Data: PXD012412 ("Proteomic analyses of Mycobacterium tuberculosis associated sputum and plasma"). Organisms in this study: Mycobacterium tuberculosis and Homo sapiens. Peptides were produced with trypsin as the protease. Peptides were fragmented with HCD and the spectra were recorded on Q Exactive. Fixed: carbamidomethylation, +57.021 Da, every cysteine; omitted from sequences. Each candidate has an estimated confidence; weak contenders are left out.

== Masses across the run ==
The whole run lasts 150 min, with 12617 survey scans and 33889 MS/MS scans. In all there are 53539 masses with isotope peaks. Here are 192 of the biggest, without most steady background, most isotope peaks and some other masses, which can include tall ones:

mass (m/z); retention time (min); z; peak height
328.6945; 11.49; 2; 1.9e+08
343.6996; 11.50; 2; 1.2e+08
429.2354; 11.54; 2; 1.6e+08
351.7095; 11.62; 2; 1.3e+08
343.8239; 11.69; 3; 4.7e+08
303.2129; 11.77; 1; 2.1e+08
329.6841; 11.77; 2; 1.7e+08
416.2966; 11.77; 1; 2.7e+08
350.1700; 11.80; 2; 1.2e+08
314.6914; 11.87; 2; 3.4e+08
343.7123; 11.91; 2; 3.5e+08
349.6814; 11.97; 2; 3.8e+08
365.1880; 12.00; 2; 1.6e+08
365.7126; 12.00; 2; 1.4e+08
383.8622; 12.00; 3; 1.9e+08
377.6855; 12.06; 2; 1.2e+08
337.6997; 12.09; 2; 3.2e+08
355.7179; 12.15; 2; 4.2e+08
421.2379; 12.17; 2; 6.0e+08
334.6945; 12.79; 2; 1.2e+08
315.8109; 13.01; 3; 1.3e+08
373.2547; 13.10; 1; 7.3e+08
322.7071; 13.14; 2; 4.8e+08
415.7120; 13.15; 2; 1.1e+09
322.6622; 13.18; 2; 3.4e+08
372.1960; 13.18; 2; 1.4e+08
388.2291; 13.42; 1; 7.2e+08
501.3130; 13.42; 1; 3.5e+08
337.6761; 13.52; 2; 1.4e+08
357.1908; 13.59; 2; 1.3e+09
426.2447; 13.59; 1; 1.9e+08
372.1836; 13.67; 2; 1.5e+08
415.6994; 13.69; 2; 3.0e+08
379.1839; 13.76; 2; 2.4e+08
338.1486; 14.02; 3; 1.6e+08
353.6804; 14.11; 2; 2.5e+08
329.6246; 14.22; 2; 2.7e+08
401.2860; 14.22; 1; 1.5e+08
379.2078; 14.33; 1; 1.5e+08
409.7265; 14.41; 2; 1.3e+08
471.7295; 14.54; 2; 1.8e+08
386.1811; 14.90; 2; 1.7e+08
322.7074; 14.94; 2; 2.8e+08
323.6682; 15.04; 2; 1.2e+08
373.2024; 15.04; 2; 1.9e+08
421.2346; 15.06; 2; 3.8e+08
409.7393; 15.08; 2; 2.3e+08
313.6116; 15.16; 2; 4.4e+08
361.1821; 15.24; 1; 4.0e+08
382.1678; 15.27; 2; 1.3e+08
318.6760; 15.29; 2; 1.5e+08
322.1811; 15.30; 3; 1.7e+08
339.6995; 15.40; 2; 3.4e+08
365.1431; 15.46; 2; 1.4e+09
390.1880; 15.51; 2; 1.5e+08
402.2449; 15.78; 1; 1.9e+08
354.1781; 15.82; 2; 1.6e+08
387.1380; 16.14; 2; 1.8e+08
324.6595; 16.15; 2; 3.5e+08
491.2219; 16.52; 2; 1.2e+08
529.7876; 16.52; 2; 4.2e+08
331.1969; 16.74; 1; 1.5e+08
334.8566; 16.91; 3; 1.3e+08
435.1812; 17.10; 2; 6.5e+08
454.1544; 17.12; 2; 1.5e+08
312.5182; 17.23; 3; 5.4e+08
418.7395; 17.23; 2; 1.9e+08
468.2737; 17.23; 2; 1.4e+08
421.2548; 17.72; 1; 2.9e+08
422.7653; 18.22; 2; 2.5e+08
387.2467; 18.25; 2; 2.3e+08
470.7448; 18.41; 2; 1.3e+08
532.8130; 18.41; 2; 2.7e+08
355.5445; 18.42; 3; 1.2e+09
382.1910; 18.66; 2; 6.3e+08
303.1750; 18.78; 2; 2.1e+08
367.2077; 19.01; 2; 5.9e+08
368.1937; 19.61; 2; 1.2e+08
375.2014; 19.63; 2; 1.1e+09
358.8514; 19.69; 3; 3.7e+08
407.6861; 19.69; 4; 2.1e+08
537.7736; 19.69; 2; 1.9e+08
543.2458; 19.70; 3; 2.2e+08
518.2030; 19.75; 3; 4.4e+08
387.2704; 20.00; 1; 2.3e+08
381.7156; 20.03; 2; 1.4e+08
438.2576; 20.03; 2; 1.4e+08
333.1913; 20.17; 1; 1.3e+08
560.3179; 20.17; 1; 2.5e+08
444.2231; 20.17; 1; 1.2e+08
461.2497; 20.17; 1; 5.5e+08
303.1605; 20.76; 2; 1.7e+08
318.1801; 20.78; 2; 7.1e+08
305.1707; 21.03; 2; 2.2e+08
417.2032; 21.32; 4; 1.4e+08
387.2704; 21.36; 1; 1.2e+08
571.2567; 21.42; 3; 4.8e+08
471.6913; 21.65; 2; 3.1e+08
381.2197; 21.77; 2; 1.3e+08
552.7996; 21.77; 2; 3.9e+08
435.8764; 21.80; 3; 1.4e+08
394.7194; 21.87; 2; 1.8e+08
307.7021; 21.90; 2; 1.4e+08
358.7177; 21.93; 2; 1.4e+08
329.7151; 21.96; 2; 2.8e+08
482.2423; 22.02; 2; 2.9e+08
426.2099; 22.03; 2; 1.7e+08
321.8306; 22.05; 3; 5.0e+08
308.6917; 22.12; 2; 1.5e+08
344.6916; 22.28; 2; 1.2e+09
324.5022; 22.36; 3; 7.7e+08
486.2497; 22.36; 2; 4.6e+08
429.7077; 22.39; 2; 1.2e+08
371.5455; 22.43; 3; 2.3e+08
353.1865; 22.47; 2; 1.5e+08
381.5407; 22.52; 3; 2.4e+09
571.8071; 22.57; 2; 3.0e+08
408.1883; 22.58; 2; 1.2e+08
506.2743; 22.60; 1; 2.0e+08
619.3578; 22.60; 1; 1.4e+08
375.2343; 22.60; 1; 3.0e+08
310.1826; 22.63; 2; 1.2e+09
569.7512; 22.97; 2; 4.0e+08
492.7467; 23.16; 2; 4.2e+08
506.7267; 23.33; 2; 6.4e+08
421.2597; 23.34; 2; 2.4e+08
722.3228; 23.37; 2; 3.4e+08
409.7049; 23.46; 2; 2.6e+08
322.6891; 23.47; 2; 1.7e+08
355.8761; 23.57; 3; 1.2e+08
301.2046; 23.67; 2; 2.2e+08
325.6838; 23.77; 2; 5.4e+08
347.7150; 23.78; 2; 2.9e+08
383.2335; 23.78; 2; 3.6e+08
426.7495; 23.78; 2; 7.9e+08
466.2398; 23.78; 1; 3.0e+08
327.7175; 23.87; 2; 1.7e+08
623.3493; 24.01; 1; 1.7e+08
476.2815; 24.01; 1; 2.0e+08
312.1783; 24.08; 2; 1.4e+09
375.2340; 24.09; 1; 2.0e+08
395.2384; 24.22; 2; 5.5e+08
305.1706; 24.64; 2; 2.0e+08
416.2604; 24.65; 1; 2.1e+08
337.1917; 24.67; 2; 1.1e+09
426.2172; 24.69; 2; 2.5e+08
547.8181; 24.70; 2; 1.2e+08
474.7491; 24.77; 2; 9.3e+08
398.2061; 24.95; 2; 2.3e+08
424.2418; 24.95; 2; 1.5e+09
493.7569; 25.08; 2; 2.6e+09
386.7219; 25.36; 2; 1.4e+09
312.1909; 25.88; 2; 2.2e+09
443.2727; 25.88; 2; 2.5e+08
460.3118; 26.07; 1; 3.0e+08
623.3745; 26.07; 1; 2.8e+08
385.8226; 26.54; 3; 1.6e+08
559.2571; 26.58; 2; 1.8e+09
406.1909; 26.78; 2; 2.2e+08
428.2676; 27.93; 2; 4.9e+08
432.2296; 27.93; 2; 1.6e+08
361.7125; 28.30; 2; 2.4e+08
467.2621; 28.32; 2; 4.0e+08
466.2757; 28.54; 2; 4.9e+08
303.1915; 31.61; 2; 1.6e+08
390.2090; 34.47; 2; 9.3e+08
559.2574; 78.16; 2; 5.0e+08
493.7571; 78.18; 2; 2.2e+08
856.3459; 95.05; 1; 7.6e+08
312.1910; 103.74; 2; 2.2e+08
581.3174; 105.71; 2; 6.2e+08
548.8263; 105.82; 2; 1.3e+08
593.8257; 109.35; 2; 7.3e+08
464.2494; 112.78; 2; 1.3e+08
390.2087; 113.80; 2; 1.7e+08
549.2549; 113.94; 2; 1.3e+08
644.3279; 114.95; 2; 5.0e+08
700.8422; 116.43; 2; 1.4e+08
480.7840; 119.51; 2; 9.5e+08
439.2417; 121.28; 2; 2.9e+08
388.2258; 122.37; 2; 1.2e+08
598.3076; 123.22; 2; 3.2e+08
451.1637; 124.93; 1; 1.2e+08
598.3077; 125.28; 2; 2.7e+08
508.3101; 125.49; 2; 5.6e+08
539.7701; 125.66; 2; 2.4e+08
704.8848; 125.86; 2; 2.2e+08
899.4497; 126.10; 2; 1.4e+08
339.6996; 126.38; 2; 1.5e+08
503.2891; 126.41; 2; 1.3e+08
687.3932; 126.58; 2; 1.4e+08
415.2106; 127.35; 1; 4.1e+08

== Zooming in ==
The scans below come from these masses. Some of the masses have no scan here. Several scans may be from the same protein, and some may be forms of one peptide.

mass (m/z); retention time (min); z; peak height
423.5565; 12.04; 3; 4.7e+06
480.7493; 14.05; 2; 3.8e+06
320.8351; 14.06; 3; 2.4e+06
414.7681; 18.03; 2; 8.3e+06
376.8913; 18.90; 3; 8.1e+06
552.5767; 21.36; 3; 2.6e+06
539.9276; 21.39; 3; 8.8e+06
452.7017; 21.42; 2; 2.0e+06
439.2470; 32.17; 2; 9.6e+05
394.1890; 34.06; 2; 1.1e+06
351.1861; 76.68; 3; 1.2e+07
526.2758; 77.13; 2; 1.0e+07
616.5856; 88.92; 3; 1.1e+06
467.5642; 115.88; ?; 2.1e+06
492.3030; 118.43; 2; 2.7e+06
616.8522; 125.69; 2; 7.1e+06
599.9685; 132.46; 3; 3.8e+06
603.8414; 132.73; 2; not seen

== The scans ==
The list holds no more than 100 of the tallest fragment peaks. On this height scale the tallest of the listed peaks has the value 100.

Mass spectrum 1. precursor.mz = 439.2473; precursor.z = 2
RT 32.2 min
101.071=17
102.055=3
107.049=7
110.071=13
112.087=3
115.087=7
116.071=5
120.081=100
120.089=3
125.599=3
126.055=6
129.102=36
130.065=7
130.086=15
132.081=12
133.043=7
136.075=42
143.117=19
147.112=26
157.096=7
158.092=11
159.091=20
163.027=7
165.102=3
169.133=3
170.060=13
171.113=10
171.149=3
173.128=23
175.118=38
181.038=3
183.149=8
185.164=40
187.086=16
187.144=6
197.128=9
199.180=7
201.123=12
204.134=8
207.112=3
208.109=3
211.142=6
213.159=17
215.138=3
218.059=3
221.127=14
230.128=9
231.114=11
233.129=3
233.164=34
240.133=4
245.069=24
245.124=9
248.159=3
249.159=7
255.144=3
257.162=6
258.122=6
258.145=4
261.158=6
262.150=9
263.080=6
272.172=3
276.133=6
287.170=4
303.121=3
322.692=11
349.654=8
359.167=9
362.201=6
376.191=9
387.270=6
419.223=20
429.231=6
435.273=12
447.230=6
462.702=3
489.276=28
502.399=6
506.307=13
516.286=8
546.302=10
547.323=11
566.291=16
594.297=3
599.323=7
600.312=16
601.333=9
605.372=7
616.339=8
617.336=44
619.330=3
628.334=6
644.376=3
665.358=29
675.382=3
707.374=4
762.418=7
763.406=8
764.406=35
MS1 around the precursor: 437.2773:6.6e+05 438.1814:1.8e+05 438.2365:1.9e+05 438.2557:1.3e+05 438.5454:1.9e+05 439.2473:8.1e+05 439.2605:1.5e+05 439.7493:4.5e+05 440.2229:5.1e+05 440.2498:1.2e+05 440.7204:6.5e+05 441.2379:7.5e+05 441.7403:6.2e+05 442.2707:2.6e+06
Peak labels: 175.118 is y1, 262.150 is y2, 376.191 is y3, 489.276 is y4, 617.336 is y5, 764.406 is y6, 261.158 is b2, 616.339 is b5, 158.092 is y1-NH3, 245.124 is y2-NH3, 359.167 is y3-NH3, 600.312 is y5-NH3, 599.323 is b5-NH3, 233.164 is a2, 101.071 is Q immonium, 112.087 is R-NH3 immonium, 120.081 is F immonium
Leading candidate: IFQINSR
Assignment confidence: confident
Protein: Lysozyme C (LYZ, P61626) (or a close relative)

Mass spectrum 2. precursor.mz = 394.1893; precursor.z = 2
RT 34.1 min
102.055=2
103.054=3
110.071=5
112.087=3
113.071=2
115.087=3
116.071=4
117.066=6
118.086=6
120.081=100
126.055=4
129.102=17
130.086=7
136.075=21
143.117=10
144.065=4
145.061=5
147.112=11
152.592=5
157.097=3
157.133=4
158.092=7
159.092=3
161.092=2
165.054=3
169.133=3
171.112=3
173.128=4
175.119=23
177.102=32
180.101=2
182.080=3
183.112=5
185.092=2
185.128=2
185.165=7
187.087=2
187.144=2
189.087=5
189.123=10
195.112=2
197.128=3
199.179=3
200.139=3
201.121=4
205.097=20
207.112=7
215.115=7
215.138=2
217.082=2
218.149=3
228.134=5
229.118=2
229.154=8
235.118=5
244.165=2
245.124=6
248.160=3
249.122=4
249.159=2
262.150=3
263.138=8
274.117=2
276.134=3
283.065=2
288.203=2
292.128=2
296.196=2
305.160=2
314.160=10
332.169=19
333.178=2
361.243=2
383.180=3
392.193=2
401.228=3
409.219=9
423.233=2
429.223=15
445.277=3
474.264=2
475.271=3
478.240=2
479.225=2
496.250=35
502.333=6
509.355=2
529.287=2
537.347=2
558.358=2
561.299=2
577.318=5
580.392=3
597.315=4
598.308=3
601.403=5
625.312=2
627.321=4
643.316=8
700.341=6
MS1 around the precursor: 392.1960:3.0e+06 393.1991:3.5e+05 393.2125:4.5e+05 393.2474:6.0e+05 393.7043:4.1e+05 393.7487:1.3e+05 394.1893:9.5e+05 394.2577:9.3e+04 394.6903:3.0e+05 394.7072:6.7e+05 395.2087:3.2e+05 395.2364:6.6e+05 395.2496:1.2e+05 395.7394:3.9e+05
Peak labels: 175.119 is y1, 262.150 is y2, 409.219 is y3, 496.250 is y4, 643.316 is y5, 700.341 is y6, 145.061 is b2, 292.128 is b3, 158.092 is y1-NH3, 245.124 is y2-NH3, 392.193 is y3-NH3, 478.240 is y4-H2O, 479.225 is y4-NH3, 625.312 is y5-H2O, 274.117 is b3-H2O, 117.066 is a2, 112.087 is R-NH3 immonium, 120.081 is F immonium
Leading candidate: SGFSFSR
Assignment confidence: confident
Protein: Stabilin-1 (STAB1, Q9NY15)

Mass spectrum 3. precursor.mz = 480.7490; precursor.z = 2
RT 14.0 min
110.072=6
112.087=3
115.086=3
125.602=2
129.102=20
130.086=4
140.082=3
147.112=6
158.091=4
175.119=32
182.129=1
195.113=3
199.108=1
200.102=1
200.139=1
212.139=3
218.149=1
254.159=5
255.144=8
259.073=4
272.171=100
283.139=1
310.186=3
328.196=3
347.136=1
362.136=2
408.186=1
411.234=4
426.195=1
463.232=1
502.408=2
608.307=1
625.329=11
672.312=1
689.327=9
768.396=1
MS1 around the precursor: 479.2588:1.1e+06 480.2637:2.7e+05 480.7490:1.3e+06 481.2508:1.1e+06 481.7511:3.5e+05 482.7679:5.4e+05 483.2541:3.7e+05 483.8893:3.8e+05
Peak labels: 175.119 is y1, 272.171 is y2, 200.139 is b2, 328.196 is b3, 689.327 is b6, 158.091 is y1-NH3, 254.159 is y2-H2O, 255.144 is y2-NH3, 768.396 is y7-CH4SO, 408.186 is y7-NH3^2, 182.129 is b2-H2O, 310.186 is b3-H2O, 411.234 is b4-CH4SO, 625.329 is b6-CH4SO, 200.102 is internal AQ, 347.136 is internal AQM(+15.99), 362.136 is internal M(+15.99)VD, 112.087 is R-NH3 immonium
Leading candidate: KAQM(+15.99)VDPR
Assignment confidence: confident
Protein: Matrix metalloproteinase-9 (MMP9, P14780)

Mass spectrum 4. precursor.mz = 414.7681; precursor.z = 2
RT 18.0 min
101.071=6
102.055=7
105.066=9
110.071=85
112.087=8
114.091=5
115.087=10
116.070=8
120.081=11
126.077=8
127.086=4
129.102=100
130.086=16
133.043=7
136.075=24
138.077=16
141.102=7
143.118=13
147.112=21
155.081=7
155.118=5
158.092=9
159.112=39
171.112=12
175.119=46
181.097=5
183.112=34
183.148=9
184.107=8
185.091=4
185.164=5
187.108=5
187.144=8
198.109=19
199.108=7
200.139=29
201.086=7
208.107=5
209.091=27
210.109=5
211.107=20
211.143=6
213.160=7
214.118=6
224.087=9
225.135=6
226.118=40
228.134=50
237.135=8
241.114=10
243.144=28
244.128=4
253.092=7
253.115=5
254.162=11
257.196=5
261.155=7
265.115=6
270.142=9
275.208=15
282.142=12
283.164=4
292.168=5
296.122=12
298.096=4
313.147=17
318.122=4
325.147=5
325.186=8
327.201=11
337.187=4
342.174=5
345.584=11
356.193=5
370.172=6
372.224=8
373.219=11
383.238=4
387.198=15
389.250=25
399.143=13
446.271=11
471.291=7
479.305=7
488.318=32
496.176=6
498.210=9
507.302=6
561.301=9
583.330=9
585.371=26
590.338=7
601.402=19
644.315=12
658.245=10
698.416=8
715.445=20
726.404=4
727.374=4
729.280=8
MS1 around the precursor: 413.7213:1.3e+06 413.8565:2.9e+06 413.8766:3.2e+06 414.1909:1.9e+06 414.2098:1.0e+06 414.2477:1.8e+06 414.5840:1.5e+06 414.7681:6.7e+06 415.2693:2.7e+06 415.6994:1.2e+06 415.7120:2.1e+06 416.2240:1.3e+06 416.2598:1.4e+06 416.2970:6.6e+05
Peak labels: 147.112 is y1, 275.208 is y2, 389.250 is y3, 488.318 is y4, 601.402 is y5, 715.445 is y6, 228.134 is b2, 129.102 is y1-H2O, 130.086 is y1-NH3, 257.196 is y2-H2O, 372.224 is y3-NH3, 471.291 is y4-NH3, 698.416 is y6-NH3, 211.107 is b2-NH3, 200.139 is a2, 327.201 is internal NIV
Leading candidate: LNIVNKK
Assignment confidence: confident
Protein: Receptor-type tyrosine-protein phosphatase C (PTPRC, P08575)

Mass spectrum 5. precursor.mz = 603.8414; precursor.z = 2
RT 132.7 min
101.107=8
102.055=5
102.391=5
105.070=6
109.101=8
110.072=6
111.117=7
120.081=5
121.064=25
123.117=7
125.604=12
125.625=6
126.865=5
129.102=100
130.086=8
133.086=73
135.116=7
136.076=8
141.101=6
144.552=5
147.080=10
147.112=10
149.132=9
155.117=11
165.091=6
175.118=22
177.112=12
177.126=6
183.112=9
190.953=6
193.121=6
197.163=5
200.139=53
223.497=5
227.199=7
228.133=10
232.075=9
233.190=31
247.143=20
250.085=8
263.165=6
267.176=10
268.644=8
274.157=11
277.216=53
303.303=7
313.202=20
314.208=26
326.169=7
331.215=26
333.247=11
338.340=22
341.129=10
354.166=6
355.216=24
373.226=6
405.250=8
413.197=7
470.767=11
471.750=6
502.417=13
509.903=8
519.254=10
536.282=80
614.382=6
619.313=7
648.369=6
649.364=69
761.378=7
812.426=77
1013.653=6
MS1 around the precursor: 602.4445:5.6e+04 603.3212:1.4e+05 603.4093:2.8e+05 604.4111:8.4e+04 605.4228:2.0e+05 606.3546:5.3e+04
Peak labels: -
Leading candidate: unidentified

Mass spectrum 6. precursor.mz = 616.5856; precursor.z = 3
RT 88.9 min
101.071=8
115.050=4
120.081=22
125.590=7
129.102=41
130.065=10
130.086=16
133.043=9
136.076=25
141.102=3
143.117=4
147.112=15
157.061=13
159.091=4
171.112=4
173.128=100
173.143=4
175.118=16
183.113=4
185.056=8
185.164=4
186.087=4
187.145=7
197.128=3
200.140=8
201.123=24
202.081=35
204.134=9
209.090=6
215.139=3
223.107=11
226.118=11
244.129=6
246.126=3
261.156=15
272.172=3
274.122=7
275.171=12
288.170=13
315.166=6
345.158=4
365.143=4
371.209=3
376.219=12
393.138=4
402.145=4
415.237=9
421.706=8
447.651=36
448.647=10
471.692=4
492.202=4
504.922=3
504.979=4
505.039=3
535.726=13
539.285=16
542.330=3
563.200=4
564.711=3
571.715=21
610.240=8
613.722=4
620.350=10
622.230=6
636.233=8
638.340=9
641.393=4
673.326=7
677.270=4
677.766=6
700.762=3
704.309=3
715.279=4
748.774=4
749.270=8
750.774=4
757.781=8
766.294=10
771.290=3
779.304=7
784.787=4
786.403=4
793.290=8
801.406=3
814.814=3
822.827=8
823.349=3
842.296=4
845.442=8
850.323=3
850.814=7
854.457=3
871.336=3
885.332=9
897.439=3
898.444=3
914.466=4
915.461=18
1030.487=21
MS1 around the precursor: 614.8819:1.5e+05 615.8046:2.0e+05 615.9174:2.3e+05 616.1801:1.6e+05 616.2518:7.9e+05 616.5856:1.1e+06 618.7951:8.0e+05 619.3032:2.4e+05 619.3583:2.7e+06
Peak labels: -
Leading candidate: unidentified

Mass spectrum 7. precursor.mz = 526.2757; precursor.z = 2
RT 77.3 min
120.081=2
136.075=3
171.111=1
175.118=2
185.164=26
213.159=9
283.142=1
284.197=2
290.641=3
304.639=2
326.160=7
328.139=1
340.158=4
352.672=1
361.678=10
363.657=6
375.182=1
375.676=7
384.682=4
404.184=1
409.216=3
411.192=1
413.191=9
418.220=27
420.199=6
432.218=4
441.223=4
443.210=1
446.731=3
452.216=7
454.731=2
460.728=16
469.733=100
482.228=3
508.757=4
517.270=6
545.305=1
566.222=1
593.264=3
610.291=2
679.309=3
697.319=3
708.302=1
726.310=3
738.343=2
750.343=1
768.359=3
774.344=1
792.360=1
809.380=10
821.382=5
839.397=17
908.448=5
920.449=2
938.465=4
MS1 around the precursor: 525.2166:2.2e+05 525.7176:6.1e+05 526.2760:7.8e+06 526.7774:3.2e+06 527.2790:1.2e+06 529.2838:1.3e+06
Peak labels: -
Leading candidate: no peptide assigned

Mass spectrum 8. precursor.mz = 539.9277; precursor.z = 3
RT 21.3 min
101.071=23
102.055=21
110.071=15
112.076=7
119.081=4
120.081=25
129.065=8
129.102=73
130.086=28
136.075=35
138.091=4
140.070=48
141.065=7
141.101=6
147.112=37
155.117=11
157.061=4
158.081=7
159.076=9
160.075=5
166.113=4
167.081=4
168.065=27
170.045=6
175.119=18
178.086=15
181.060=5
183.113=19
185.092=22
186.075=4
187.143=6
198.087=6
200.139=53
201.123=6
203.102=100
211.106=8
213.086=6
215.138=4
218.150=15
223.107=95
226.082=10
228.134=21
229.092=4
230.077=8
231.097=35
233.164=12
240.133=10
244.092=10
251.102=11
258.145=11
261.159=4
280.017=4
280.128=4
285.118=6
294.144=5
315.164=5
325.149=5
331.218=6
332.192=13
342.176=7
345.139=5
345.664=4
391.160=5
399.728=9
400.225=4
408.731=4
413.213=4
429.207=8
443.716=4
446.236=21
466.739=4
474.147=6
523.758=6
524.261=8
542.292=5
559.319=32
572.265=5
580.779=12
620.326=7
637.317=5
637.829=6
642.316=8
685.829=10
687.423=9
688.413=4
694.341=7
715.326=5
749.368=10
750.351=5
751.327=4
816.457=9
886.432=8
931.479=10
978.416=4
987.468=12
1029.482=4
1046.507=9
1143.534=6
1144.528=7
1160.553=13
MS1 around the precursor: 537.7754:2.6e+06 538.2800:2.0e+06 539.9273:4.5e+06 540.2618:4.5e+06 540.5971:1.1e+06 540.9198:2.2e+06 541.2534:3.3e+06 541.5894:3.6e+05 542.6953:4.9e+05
Peak labels: 147.112 is y1, 218.150 is y2, 332.192 is y3, 446.236 is y4, 559.319 is y5, 816.457 is y7, 408.731 is y7^2, 931.479 is y8, 1046.507 is y9, 523.758 is y9^2, 1160.553 is y10, 580.779 is y10^2, 637.317 is y11^2, 694.341 is y12^2, 231.097 is b2, 345.139 is b3, 572.265 is b5, 129.102 is y1-H2O, 130.086 is y1-NH3, 200.139 is y2-H2O, 201.123 is y2-NH3, 315.164 is y3-NH3, 429.207 is y4-NH3, 542.292 is y5-NH3, 399.728 is y7-H2O^2, 1029.482 is y9-NH3, 1143.534 is y10-NH3, 685.829 is y12-NH3^2, 750.351 is y13-NH3^2, 213.086 is b2-H2O, 203.102 is a2, 342.176 is internal NLN, 413.213 is internal LNNA, 474.147 is internal NDDE, 102.055 is E immonium, 1144.528 is y10-NH3 isotope
Leading candidate: TENLNDDEKLNNAK
Assignment confidence: confident
Protein: Plastin-2 (LCP1, P13796)

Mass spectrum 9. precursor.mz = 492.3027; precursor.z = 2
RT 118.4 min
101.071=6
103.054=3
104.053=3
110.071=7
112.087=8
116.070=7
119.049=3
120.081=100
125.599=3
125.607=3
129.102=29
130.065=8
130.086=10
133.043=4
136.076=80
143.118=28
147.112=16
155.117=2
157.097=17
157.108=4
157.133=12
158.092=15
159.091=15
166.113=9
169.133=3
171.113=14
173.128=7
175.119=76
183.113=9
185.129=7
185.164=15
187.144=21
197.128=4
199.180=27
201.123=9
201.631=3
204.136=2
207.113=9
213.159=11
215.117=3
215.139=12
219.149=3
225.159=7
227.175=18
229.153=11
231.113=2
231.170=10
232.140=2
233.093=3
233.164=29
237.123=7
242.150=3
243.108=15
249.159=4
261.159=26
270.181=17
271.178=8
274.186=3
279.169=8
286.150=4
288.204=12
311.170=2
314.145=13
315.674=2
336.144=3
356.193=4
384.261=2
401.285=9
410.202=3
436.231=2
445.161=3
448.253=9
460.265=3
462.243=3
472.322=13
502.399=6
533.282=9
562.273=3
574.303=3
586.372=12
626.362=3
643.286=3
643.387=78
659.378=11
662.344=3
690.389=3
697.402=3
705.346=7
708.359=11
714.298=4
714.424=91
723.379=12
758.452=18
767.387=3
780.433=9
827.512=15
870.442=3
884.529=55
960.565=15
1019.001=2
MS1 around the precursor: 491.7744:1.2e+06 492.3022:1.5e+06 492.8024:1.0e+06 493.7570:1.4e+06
Peak labels: 175.119 is y1, 288.204 is y2, 401.285 is y3, 472.322 is y4, 643.387 is y6, 714.424 is y7, 827.512 is y8, 884.529 is y9, 157.097 is b2, 270.181 is b3, 157.108 is y1-H2O, 158.092 is y1-NH3, 271.178 is y2-NH3, 384.261 is y3-NH3, 626.362 is y6-NH3, 697.402 is y7-NH3, 129.102 is a2, 242.150 is internal GLA, 243.108 is internal AGN, 314.145 is internal AGNA, 356.193 is internal LAGN, 112.087 is R-NH3 immonium
Leading candidate: VGLAGNAILR
Assignment confidence: confident
Protein: Neutrophil gelatinase-associated lipocalin (LCN2, P80188)

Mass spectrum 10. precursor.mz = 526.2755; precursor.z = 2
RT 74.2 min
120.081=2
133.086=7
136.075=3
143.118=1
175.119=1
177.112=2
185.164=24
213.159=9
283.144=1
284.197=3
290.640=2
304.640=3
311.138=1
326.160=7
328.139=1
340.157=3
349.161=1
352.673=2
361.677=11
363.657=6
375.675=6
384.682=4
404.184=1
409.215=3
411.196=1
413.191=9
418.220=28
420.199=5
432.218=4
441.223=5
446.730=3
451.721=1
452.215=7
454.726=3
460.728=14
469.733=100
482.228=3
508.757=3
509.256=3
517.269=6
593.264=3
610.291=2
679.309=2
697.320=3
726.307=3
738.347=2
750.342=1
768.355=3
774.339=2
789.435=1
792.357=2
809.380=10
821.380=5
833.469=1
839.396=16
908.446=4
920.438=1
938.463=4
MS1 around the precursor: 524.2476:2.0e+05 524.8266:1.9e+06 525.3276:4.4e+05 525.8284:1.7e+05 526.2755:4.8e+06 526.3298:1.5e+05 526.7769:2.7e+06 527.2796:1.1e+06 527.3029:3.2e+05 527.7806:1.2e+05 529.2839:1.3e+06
Peak labels: -
Leading candidate: unknown

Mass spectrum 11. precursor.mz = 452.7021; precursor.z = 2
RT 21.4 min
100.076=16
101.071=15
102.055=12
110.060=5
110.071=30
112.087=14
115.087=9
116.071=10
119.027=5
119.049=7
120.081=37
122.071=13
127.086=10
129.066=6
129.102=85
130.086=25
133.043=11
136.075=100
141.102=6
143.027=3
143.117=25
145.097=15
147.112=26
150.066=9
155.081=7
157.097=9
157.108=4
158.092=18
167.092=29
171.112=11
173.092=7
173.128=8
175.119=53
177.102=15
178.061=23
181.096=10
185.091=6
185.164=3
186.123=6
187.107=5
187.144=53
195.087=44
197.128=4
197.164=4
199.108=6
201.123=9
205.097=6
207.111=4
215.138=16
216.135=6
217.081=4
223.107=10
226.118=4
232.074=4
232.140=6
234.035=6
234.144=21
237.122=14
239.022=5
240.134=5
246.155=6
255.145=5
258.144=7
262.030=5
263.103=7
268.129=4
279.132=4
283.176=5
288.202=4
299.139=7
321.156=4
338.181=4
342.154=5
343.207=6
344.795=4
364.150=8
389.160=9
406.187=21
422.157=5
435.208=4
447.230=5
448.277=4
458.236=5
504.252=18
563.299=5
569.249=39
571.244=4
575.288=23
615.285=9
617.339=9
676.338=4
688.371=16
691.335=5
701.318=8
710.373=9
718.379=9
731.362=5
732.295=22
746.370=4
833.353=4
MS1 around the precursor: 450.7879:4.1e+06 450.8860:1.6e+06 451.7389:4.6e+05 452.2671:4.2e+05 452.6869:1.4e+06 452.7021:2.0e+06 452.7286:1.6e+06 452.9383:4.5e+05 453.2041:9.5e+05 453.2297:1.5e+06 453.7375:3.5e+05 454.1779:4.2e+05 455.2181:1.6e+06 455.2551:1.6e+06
Peak labels: 175.119 is y1, 246.155 is y2, 406.187 is y3, 569.249 is y4, 833.353 is y6, 173.092 is b2, 157.108 is y1-H2O, 158.092 is y1-NH3, 389.160 is y3-NH3, 155.081 is b2-H2O, 145.097 is a2, 112.087 is R-NH3 immonium, 133.043 is C(cam) immonium, 136.075 is Y immonium
Leading candidate: ATYYCAR
Assignment confidence: confident
Protein: Immunoglobulin mu heavy chain (P0DOX6) (or a close relative)

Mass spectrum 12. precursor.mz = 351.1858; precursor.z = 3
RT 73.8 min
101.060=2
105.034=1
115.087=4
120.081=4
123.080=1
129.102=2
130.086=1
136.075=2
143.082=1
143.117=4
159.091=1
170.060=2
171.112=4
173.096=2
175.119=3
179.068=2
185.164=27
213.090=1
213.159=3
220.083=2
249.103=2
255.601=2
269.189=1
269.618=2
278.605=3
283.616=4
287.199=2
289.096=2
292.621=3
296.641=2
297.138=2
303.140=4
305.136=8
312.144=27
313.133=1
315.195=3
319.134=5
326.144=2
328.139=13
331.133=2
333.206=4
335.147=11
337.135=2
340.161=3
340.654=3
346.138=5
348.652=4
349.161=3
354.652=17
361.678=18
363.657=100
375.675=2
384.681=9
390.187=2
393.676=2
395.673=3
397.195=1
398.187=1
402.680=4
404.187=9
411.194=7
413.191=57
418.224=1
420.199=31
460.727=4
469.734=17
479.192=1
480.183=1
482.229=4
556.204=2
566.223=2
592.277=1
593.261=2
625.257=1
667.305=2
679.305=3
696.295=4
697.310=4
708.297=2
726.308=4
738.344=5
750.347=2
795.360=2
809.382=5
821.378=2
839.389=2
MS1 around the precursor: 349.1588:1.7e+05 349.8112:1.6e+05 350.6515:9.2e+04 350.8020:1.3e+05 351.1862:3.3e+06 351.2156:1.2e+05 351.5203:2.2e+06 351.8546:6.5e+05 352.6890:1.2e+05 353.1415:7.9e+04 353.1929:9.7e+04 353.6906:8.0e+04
Peak labels: -
Leading candidate: unidentified

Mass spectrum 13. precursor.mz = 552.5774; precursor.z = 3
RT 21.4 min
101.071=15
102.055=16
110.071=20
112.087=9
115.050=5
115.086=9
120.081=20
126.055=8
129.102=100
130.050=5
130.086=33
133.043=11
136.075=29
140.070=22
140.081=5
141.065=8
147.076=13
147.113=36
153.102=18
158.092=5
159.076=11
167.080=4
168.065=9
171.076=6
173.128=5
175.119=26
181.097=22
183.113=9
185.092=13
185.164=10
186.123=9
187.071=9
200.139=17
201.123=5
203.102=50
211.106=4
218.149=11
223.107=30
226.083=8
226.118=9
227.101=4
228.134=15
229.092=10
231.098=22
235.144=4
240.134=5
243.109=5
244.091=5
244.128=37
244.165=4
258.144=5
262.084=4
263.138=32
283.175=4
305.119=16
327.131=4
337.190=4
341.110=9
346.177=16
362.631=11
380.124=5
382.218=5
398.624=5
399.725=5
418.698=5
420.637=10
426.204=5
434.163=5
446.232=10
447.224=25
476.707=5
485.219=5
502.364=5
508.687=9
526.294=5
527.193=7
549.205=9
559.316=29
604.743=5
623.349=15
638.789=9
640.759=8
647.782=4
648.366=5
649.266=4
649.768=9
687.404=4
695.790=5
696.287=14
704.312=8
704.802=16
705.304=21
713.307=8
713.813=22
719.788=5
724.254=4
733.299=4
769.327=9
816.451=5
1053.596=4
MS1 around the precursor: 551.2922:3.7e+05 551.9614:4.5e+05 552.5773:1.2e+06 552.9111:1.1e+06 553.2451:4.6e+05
Compared with scan 8, the neutral mass is about 37.95 Da heavier. Shared peaks include that scan's b2, y1, y2, y4, y5 and y7. Shifted by that mass, divided by the ion's charge: that scan's y12^2 to 713.307.
Peak labels: 147.113 is y1, 218.149 is y2, 446.232 is y4, 559.316 is y5, 687.404 is y6, 816.451 is y7, 485.219 is y8^2, 713.307 is y12^2, 231.098 is b2, 549.205 is b9^2, 719.788 is b12^2, 129.102 is y1-H2O, 130.086 is y1-NH3, 200.139 is y2-H2O, 201.123 is y2-NH3, 399.725 is y7-H2O^2, 476.707 is y8-NH3^2, 647.782 is y11-NH3^2, 704.312 is y12-H2O^2, 704.802 is y12-NH3^2, 769.327 is y13-NH3^2, 327.131 is b3-H2O, 203.102 is a2, 102.055 is E immonium, 705.304 is y12-NH3^2 isotope
Leading candidate: TENLNDDEKLNNAK plus a calcium ion in place of two protons (+37.947 Da), site not determined
Assignment confidence: probable
Protein: Plastin-2 (LCP1, P13796)

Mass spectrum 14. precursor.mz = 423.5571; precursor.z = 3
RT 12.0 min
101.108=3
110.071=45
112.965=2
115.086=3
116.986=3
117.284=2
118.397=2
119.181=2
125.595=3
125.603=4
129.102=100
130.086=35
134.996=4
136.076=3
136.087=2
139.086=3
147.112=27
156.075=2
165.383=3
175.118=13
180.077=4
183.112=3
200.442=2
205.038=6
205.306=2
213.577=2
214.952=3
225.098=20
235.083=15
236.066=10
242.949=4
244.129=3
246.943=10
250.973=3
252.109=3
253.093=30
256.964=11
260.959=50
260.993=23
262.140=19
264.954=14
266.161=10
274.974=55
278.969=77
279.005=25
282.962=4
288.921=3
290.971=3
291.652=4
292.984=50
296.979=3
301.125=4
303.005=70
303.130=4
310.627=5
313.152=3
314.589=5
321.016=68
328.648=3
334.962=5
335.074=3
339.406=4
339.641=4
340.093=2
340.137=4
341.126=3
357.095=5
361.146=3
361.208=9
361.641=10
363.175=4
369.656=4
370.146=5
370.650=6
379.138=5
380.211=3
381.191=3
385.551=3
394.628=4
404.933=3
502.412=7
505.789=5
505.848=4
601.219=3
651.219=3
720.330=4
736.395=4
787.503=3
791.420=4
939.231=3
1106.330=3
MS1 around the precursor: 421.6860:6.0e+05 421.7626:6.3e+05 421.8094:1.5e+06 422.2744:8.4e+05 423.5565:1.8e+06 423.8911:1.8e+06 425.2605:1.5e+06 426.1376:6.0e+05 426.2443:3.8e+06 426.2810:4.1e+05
Peak labels: 147.112 is y1, 262.140 is y2, 361.208 is y3, 791.420 is y7, 253.093 is b2, 381.191 is b3, 129.102 is y1-H2O, 130.086 is y1-NH3, 244.129 is y2-H2O, 235.083 is b2-H2O, 363.175 is b3-H2O, 225.098 is a2, 303.130 is internal SNT, 101.108 is K immonium, 110.071 is H immonium
Leading candidate: DHKPSNTKVDK
Assignment confidence: confident
Protein: Immunoglobulin heavy constant gamma 2 (IGHG2, P01859) (or a close relative)

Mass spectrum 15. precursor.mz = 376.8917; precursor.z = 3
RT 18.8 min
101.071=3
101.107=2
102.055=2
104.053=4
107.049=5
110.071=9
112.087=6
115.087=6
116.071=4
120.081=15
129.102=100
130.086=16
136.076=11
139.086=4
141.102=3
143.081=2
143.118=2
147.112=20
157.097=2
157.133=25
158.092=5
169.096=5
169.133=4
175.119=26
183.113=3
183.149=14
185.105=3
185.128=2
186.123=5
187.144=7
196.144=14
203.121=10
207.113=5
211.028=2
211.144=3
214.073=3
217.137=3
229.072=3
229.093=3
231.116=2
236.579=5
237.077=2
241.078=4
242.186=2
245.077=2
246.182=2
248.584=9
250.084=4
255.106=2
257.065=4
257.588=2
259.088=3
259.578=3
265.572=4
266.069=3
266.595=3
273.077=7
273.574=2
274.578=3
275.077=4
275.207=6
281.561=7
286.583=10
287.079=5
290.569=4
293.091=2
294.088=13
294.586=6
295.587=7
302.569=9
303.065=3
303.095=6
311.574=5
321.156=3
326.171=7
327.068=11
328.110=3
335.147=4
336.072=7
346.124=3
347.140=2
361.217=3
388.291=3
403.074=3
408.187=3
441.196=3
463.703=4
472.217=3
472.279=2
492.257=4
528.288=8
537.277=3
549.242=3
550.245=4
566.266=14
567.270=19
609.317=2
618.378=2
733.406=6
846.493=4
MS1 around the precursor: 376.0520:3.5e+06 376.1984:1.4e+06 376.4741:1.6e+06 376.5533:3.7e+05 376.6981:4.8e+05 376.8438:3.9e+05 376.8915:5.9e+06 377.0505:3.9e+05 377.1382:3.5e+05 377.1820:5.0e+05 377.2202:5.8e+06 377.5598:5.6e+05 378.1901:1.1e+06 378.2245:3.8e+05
Peak labels: 147.112 is y1, 275.207 is y2, 388.291 is y3, 618.378 is y5, 733.406 is y6, 846.493 is y7, 472.279 is y8^2, 186.123 is b2, 129.102 is y1-H2O, 130.086 is y1-NH3, 169.096 is b2-NH3, 101.107 is K immonium, 102.055 is E immonium
Leading candidate: GKPLDETLKK
Assignment confidence: probable
Protein: Annexin A1 (ANXA1, P04083)

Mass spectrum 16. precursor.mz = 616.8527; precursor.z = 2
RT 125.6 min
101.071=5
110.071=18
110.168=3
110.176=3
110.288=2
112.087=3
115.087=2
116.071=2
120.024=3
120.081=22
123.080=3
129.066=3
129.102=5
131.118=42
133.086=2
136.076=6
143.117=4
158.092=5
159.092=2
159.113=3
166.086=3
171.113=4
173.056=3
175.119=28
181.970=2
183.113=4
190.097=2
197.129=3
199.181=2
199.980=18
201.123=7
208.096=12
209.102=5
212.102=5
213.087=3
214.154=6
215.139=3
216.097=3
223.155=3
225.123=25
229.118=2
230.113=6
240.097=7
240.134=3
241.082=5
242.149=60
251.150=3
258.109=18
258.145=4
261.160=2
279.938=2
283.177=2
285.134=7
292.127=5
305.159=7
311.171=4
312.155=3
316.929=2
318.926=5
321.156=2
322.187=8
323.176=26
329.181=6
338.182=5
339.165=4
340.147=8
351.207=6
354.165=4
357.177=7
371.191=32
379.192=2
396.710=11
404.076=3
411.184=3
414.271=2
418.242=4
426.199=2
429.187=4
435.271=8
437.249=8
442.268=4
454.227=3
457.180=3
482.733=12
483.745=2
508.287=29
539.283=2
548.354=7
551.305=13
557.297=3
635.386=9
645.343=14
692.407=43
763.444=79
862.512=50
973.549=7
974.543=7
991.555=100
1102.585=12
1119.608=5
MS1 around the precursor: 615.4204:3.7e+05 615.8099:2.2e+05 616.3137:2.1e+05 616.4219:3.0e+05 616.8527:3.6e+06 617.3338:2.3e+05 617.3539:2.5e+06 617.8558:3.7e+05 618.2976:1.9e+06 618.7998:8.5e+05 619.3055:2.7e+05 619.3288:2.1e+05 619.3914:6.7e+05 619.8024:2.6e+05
Peak labels: 175.119 is y1, 322.187 is y2, 435.271 is y3, 548.354 is y4, 635.386 is y5, 692.407 is y6, 763.444 is y7, 862.512 is y8, 991.555 is y9, 1119.608 is y10, 242.149 is b2, 371.191 is b3, 158.092 is y1-NH3, 305.159 is y2-NH3, 418.242 is y3-NH3, 973.549 is y9-H2O, 1102.585 is y10-NH3, 551.305 is y10-H2O^2, 225.123 is b2-NH3, 354.165 is b3-NH3, 214.154 is a2, 129.066 is internal AG, 143.117 is internal VA-CO, 171.113 is internal VA, 183.113 is internal SL-H2O, 201.123 is internal SL, 216.097 is internal AGS, 229.118 is internal EV, 230.113 is internal QE-CO, 240.097 is internal QE-H2O, 240.134 is internal GSL-H2O, 258.109 is internal QE, 258.145 is internal GSL, 261.160 is internal IF, 329.181 is internal AGSL, 339.165 is internal QEV-H2O, 357.177 is internal QEV, 101.071 is Q immonium, 112.087 is R-NH3 immonium, 120.081 is F immonium
Leading candidate: IQEVAGSLIFR
Assignment confidence: confident
Protein: Resistin (RETN, Q9HD89)

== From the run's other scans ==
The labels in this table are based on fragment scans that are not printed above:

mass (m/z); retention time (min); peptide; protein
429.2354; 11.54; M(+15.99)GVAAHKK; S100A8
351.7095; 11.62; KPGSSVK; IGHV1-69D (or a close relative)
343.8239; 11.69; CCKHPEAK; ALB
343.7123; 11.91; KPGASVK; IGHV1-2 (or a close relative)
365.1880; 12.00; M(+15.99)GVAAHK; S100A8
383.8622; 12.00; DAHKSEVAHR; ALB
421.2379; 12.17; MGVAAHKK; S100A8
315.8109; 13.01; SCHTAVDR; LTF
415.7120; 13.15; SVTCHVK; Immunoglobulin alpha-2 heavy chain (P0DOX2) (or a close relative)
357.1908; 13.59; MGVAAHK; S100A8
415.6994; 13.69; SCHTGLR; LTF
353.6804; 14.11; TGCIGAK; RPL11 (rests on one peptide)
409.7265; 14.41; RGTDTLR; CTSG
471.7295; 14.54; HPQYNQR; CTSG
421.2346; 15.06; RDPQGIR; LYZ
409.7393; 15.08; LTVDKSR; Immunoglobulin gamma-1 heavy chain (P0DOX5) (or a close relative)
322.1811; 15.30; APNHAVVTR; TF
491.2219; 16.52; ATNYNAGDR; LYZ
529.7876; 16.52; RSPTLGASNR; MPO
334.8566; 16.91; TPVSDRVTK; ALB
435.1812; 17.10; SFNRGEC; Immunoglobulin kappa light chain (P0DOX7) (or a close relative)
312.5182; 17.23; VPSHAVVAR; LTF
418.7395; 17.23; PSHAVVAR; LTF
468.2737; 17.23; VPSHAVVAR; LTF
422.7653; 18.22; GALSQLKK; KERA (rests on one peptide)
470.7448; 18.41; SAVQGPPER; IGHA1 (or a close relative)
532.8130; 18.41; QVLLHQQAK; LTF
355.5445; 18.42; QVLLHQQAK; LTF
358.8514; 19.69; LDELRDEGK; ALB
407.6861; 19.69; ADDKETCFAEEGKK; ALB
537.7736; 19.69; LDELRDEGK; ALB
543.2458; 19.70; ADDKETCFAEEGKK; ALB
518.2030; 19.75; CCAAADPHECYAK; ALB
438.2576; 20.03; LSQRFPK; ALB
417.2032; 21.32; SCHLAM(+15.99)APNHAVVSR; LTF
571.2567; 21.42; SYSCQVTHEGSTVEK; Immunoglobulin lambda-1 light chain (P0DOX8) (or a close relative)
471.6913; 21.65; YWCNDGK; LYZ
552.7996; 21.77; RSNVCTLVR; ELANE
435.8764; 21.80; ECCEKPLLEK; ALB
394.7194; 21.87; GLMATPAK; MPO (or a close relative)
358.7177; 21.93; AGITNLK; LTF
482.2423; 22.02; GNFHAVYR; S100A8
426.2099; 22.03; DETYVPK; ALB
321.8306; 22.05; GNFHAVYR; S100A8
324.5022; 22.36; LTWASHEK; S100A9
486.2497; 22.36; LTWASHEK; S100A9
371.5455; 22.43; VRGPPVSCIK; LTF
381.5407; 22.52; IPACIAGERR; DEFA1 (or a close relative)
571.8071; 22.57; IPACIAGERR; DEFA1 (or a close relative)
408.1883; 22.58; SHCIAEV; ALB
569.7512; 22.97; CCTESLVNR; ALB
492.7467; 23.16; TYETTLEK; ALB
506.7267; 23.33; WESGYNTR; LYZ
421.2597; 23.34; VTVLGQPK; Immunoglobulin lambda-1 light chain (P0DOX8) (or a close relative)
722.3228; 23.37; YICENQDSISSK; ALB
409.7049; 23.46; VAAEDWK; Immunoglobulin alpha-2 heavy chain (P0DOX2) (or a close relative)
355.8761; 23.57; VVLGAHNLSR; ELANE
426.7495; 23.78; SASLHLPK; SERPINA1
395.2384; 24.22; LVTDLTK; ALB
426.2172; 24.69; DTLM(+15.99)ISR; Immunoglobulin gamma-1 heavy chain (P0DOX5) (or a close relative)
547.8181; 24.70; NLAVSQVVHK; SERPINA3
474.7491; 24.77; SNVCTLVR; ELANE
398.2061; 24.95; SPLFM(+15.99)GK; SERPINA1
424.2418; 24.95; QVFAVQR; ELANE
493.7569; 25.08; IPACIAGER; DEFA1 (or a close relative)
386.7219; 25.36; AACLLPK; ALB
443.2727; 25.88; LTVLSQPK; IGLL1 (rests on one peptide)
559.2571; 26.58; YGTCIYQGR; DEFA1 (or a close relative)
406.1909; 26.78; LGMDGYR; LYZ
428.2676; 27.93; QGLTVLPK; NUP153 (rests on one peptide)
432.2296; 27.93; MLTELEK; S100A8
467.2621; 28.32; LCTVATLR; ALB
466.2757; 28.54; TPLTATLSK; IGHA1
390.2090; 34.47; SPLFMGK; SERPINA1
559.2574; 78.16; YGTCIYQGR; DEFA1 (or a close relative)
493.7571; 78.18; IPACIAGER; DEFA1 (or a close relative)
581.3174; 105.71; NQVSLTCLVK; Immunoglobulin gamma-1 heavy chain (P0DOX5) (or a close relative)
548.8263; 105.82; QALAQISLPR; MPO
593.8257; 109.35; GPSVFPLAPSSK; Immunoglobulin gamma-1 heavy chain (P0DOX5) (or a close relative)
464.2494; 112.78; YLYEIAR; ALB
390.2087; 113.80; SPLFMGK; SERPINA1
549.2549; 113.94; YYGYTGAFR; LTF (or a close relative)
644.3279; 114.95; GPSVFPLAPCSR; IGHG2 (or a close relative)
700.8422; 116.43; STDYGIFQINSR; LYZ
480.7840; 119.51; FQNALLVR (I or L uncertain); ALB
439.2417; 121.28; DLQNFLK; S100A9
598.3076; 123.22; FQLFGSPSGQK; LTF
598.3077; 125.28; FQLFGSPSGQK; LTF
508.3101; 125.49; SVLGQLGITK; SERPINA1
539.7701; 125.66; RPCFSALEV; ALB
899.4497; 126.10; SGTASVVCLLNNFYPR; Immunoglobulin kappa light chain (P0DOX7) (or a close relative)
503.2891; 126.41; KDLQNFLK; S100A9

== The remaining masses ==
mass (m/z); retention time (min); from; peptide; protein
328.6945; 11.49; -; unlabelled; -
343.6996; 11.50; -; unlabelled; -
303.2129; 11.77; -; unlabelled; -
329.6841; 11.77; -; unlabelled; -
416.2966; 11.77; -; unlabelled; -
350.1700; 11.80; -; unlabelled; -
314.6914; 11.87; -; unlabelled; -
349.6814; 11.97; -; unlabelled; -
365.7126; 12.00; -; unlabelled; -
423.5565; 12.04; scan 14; DHKPSNTKVDK; IGHG2 (or a close relative)
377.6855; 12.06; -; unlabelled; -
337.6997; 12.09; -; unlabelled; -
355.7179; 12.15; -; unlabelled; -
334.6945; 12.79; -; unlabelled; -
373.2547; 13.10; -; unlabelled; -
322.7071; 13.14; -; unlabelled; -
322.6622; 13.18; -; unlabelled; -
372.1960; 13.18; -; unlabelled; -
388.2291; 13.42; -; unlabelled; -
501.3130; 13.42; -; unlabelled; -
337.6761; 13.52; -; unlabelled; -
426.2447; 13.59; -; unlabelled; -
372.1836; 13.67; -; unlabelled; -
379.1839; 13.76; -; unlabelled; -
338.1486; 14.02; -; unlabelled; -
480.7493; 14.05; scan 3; KAQM(+15.99)VDPR; MMP9
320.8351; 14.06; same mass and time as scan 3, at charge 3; KAQM(+15.99)VDPR; MMP9
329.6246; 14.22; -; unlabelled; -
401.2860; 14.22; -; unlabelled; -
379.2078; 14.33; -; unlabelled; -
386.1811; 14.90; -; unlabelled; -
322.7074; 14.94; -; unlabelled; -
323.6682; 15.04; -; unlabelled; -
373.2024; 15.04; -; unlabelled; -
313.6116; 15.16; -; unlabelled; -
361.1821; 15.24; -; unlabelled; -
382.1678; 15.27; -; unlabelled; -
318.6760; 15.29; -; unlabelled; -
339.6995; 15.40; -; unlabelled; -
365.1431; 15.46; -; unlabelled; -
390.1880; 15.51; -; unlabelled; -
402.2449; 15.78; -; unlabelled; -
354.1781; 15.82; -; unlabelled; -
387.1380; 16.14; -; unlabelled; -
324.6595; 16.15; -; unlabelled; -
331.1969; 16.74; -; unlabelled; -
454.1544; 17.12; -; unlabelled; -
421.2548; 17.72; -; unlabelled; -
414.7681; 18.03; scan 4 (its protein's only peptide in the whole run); LNIVNKK; PTPRC (rests on one peptide)
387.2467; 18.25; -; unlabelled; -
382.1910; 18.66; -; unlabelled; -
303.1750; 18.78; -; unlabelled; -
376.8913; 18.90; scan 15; GKPLDETLKK; ANXA1
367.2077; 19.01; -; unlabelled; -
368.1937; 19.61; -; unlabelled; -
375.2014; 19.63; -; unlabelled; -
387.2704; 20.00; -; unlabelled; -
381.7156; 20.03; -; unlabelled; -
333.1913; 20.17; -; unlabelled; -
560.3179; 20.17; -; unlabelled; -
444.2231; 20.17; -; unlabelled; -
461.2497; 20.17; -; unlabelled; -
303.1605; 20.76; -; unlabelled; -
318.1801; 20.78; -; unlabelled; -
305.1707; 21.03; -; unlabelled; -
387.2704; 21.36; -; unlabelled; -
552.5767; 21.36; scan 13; TENLNDDEKLNNAK with a calcium ion in place of two protons (+37.947 Da); the site is not settled; LCP1
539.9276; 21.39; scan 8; TENLNDDEKLNNAK; LCP1
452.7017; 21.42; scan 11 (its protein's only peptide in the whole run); ATYYCAR; Immunoglobulin mu heavy chain (P0DOX6) (or a close relative) (rests on one peptide)
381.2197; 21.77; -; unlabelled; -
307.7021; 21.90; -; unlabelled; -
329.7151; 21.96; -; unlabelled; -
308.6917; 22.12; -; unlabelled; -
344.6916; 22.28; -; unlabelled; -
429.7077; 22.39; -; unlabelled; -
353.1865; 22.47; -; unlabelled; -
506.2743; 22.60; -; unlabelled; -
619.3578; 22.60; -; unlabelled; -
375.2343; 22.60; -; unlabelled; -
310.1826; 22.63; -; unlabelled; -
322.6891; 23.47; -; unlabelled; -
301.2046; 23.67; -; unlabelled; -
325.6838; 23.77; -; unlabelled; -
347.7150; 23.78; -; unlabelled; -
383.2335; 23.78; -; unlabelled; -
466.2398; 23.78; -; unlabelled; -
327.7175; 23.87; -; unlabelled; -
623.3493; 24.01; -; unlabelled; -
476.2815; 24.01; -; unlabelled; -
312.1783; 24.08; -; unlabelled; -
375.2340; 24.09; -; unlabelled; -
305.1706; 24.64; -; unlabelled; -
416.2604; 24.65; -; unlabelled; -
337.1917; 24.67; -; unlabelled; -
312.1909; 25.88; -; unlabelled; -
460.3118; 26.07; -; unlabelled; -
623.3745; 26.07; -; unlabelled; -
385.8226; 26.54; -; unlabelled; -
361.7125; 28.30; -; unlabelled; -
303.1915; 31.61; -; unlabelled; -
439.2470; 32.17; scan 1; IFQINSR; LYZ (or a close relative)
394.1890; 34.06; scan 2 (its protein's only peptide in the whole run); SGFSFSR; STAB1 (rests on one peptide)
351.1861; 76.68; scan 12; unlabelled; -
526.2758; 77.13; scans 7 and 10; unlabelled; -
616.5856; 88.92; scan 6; unlabelled; -
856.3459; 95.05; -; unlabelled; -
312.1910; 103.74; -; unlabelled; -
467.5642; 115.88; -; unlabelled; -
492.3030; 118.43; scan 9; VGLAGNAILR; LCN2
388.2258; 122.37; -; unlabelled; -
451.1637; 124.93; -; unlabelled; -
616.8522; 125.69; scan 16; IQEVAGSLIFR; RETN
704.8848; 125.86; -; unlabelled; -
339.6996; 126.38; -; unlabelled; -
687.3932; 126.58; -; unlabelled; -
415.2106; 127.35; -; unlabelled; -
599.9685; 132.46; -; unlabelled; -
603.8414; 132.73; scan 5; unlabelled; -